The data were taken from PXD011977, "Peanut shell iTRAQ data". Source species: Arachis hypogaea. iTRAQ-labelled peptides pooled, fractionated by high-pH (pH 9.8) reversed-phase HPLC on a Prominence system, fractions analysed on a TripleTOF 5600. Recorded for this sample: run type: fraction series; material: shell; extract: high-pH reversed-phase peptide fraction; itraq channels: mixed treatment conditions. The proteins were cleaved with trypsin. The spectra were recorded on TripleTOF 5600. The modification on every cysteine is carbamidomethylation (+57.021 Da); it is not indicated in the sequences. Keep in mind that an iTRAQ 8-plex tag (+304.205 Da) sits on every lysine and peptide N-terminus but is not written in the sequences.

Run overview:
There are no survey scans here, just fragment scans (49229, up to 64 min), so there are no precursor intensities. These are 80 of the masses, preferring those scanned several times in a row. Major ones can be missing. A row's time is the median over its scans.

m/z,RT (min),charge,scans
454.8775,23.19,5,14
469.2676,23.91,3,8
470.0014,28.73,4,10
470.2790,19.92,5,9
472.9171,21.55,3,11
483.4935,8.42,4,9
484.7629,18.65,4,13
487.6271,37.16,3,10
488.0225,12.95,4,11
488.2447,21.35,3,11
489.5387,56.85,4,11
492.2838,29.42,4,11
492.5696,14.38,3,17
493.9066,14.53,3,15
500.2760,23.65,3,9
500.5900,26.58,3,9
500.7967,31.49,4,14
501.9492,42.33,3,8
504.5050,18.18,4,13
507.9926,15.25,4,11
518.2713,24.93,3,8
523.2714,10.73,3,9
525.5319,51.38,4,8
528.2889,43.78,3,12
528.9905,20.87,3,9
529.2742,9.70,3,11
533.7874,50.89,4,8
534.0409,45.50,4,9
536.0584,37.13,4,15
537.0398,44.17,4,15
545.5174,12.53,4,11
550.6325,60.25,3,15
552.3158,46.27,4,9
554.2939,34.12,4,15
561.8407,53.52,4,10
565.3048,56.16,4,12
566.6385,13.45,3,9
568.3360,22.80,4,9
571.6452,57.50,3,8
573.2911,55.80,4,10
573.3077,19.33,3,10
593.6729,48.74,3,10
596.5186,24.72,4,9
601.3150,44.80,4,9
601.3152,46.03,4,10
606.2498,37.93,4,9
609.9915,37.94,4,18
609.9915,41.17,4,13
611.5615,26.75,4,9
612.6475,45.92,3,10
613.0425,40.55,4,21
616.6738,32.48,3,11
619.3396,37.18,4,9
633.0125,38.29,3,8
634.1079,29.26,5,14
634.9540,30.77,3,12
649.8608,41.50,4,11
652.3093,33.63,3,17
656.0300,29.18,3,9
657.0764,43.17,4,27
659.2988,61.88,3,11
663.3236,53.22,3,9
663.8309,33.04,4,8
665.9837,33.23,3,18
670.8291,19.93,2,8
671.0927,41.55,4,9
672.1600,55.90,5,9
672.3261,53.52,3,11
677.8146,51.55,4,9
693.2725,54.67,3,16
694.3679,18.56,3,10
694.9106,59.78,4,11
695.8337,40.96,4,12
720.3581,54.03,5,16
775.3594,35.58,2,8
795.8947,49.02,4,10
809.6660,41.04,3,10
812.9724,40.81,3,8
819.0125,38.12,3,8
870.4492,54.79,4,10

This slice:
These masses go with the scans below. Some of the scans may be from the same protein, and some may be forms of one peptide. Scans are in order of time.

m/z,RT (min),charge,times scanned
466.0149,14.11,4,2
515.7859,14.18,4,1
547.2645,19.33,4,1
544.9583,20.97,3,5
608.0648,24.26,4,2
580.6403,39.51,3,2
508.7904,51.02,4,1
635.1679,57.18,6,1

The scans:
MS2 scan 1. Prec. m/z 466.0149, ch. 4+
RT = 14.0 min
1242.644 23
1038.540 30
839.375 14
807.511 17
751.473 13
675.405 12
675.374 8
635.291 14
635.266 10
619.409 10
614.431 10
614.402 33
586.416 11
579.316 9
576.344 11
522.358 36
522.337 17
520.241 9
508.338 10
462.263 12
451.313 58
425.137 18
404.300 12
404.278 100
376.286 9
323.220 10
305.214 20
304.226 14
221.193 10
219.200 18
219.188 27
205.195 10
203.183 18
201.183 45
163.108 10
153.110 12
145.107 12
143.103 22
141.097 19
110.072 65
Match: VPLHGDDFGPAK
How sure: confident, 99%
Other possibilities: none found
Source protein: Uncharacterized protein (Ahy_A09g042154, A0A445BEX1)
Marked peaks: Imm-H at 110.072, tag ion at 305.214, a1+ at 376.286, b1+ at 404.278, int(HGDD) at 425.137, y1+ at 451.313, b6++ at 462.263, int(PLHGD) at 520.241, y2+ at 522.358, a3+ at 586.416, b3+ at 614.431, y3+ at 619.409, int(PLHGDD) at 635.266, b4+ at 751.473, b7+ at 1038.540, b9+ at 1242.644

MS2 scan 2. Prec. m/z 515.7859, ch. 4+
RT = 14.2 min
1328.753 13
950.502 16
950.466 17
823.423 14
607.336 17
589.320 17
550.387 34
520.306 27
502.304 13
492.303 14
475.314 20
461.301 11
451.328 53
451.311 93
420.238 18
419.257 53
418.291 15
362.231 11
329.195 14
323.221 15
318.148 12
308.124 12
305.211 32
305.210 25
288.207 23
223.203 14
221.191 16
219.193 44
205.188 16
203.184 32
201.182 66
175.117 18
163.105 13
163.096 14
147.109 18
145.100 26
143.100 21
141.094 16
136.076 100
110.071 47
Match: NTSTNQINGYIVK
How sure: confident, 99%
Other possibilities: none found
Source protein: Acyl-coenzyme A oxidase 4, peroxisomal (Ahy_B02g061219, A0A445AKC8)
Marked peaks: Imm-Y at 136.076, tag ion at 305.211, b1+ at 419.257, a2+ at 492.303, b2+ at 520.306, y2+ at 550.387, b3-H2O+ at 589.320, b3+ at 607.336

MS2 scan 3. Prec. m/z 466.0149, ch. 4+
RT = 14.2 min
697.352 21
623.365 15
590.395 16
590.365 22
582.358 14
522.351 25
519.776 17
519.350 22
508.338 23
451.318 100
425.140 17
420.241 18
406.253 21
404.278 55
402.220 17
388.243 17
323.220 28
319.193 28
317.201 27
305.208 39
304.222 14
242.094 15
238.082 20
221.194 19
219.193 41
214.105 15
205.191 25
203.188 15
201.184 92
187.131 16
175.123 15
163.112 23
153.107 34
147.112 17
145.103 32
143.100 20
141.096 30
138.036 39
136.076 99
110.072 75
The same precursor as scan 1 and at about the same time. The peaks in common include that scan's b1+, y1+ and y2+.
Match: VPLHGDDFGPAK
How sure: fairly confident, 90%
Other possibilities: none found
Source protein: Uncharacterized protein (Ahy_A09g042154, A0A445BEX1)
Marked peaks: Imm-H at 110.072, tag ion at 305.208, b1+ at 404.278, int(HGDD) at 425.140, y1+ at 451.318, b7++ at 519.776, y2+ at 522.351

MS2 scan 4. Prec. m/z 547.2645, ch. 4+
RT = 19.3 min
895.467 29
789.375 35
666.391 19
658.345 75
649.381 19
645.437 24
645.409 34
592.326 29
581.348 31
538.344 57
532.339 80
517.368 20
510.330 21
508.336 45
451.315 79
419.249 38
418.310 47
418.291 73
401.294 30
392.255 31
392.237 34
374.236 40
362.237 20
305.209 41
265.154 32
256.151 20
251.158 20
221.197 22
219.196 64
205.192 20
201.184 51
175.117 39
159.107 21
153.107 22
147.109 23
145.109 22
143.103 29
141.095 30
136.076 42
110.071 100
Match: SHEMLENEDMQHLLR
How sure: confident, 99%
Other possibilities: none found
Source protein: Calmodulin-binding protein 60 B (Ahy_B01g055097, A0A445AV84)
Marked peaks: Imm-H at 110.071, y1+ at 175.117, b2-H2O++ at 256.151, b2++ at 265.154, tag ion at 305.209, b1+ at 392.237, y3+ at 401.294, y4+ at 538.344, y5-NH3+ at 649.381, b3+ at 658.345, y5+ at 666.391, b4+ at 789.375, y7-NH3+ at 895.467

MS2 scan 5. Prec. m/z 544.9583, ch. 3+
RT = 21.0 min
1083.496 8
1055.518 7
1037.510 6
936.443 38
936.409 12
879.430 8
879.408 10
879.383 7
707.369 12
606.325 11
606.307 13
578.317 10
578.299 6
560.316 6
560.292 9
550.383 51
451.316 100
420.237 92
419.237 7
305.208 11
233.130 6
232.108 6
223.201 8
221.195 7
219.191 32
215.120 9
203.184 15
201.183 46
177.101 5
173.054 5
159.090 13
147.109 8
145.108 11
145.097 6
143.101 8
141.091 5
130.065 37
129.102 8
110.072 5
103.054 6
Match: DWTGDGFVK
How sure: confident, 99%
Other possibilities: none found
Source protein: dihydropyrimidine dehydrogenase (NADP(+)) (Ahy_A05g022739, A0A445D1B7)
Marked peaks: Imm-W at 159.090, int(GD) at 173.054, tag ion at 305.208, b1+ at 420.237, y1+ at 451.316, y2+ at 550.383, a2+ at 578.317, b2+ at 606.325, b3+ at 707.369, b5+ at 879.408, b6+ at 936.443, a7+ at 1055.518, b7+ at 1083.496

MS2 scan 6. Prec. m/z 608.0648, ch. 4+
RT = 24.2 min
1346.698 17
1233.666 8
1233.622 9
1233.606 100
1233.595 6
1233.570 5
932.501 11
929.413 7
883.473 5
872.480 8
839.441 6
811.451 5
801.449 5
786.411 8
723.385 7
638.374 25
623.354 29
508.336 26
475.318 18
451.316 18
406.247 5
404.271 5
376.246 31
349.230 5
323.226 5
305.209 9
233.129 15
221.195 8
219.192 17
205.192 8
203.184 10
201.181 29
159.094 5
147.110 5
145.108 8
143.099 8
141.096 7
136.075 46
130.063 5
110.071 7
Match: VNREEWDIVTPYN(+0.98)GK
How sure: confident, 99%
Other possibilities: none found
Source protein: Uncharacterized protein (Ahy_B10g106080, A0A444X9S3)
Marked peaks: Imm-Y at 136.075, Imm-W at 159.094, tag ion at 305.209, b1+ at 404.271, y1+ at 451.316, y2+ at 508.336, y3+ at 623.354, b9++ at 723.385, y4+ at 786.411, y5+ at 883.473, b5+ at 932.501, b7+ at 1233.622, b8+ at 1346.698

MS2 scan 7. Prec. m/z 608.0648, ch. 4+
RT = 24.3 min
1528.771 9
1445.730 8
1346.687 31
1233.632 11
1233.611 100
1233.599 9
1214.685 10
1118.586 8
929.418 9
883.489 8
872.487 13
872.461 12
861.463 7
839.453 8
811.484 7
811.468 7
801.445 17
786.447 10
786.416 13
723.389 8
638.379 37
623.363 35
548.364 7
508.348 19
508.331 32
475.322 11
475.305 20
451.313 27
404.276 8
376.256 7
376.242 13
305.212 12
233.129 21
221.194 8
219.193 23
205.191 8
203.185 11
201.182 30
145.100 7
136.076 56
Same precursor as scan 6 and at about the same time. Shared peaks include that scan's b7+, b8+, b9++, y1+, y2+, y3+, y4+ and y5+.
Match: VNREEWDIVTPYN(+0.98)GK
How sure: confident, 99%
Other possibilities: none found
Source protein: Uncharacterized protein (Ahy_B10g106080, A0A444X9S3)
Marked peaks: Imm-Y at 136.076, tag ion at 305.212, b1+ at 404.276, y1+ at 451.313, y2+ at 508.331, y3+ at 623.363, b9++ at 723.389, y4+ at 786.416, b4-NH3+ at 786.447, y5+ at 883.489, b6+ at 1118.586, b7+ at 1233.611, b8+ at 1346.687, b9+ at 1445.730, b10-H2O+ at 1528.771

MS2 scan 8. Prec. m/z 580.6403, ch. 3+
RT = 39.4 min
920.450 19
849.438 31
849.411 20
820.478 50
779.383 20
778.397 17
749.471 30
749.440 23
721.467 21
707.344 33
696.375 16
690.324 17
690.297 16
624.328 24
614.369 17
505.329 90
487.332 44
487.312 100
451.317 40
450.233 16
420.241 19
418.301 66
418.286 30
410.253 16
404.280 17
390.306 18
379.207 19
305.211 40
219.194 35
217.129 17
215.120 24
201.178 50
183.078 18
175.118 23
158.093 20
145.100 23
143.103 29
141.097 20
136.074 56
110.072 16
Match: LSPFAAAAQEAGFR
How sure: confident, 99%
Other possibilities: none found
Source protein: Protein phosphatase (Ahy_B05g079402, A0A444Z9R9)
Marked peaks: y1-NH3+ at 158.093, y1+ at 175.118, tag ion at 305.211, y3+ at 379.207, a1+ at 390.306, b1+ at 418.301, y4+ at 450.233, b2-H2O+ at 487.312, b2+ at 505.329, y6-NH3+ at 690.324, y6+ at 707.344, b4+ at 749.440, y7+ at 778.397, b5+ at 820.478, y8+ at 849.411, y9+ at 920.450

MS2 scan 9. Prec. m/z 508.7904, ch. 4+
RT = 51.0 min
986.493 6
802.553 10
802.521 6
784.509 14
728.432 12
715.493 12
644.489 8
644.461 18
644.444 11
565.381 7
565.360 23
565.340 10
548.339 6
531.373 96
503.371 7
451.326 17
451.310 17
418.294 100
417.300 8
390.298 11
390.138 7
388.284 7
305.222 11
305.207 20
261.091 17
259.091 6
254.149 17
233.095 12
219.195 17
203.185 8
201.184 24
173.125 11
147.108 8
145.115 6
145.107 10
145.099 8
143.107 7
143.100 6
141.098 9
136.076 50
Match: ILIASIMEEYNK
How sure: confident, 99%
Other possibilities: none found
Source protein: dihydropyrimidine dehydrogenase (NADP(+)) (Ahy_A05g022739, A0A445D1B7)
Marked peaks: Imm-Y at 136.076, int(ME-CO) at 233.095, int(EE) at 259.091, int(ME) at 261.091, tag ion at 305.207, a1+ at 390.298, b1+ at 418.294, y1+ at 451.326, a2+ at 503.371, b2+ at 531.373, y2-NH3+ at 548.339, y2+ at 565.360, b3+ at 644.461, b4+ at 715.493, y3+ at 728.432, b5-H2O+ at 784.509, b5+ at 802.521, y5+ at 986.493

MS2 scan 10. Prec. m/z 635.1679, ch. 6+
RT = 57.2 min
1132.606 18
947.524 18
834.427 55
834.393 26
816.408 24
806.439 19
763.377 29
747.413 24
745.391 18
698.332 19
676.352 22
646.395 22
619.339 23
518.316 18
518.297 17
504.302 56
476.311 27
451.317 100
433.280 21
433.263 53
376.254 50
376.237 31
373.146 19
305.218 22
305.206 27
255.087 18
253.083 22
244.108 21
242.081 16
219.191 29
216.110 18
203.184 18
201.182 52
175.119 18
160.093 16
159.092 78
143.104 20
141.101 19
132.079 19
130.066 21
Match: AGAN(+0.98)GSALGQIIGWENIELISDRPLETMLK
How sure: fairly confident, 90%
Other possibilities: none found
Source protein: dihydropyrimidine dehydrogenase (NADP(+)) (Ahy_A05g022739, A0A445D1B7)
Marked peaks: Imm-W at 159.092, Imm-W M+1 at 160.093, int(GW-CO) at 216.110, int(GW) at 244.108, tag ion at 305.218, int(GWE) at 373.146, b1+ at 376.254, b2+ at 433.263, y1+ at 451.317, a3+ at 476.311, b3+ at 504.302, b4+ at 619.339, y8++ at 646.395, b5+ at 676.352, b6-H2O+ at 745.391, y10++ at 747.413, b6+ at 763.377, a7+ at 806.439, b7-H2O+ at 816.408, b7+ at 834.427, b8+ at 947.524, b10+ at 1132.606

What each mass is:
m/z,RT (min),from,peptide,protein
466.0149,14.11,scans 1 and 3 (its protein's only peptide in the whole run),VPLHGDDFGPAK,Uncharacterized protein (A0A445BEX1) (rests on one peptide)
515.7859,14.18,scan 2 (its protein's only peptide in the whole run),NTSTNQINGYIVK,"Acyl-coenzyme A oxidase 4, peroxisomal (A0A445AKC8) (rests on one peptide)"
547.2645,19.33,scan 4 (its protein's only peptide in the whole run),SHEMLENEDMQHLLR,Calmodulin-binding protein 60 B (A0A445AV84) (rests on one peptide)
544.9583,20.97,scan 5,DWTGDGFVK,dihydropyrimidine dehydrogenase (NADP(+)) (A0A445D1B7)
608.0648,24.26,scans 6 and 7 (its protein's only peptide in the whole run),VNREEWDIVTPYN(+0.98)GK,Uncharacterized protein (A0A444X9S3) (rests on one peptide)
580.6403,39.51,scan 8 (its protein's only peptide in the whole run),LSPFAAAAQEAGFR,Protein phosphatase (A0A444Z9R9) (rests on one peptide)
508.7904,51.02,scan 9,ILIASIMEEYNK,dihydropyrimidine dehydrogenase (NADP(+)) (A0A445D1B7)
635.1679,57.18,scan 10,AGAN(+0.98)GSALGQIIGWENIELISDRPLETMLK,dihydropyrimidine dehydrogenase (NADP(+)) (A0A445D1B7)

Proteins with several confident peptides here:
- Scans 5, 9 and 10: 3 peptides of dihydropyrimidine dehydrogenase (NADP(+)) (Ahy_A05g022739, A0A445D1B7). These scans cover residues 115-144, 157-168 and 412-420 of its 428 residues.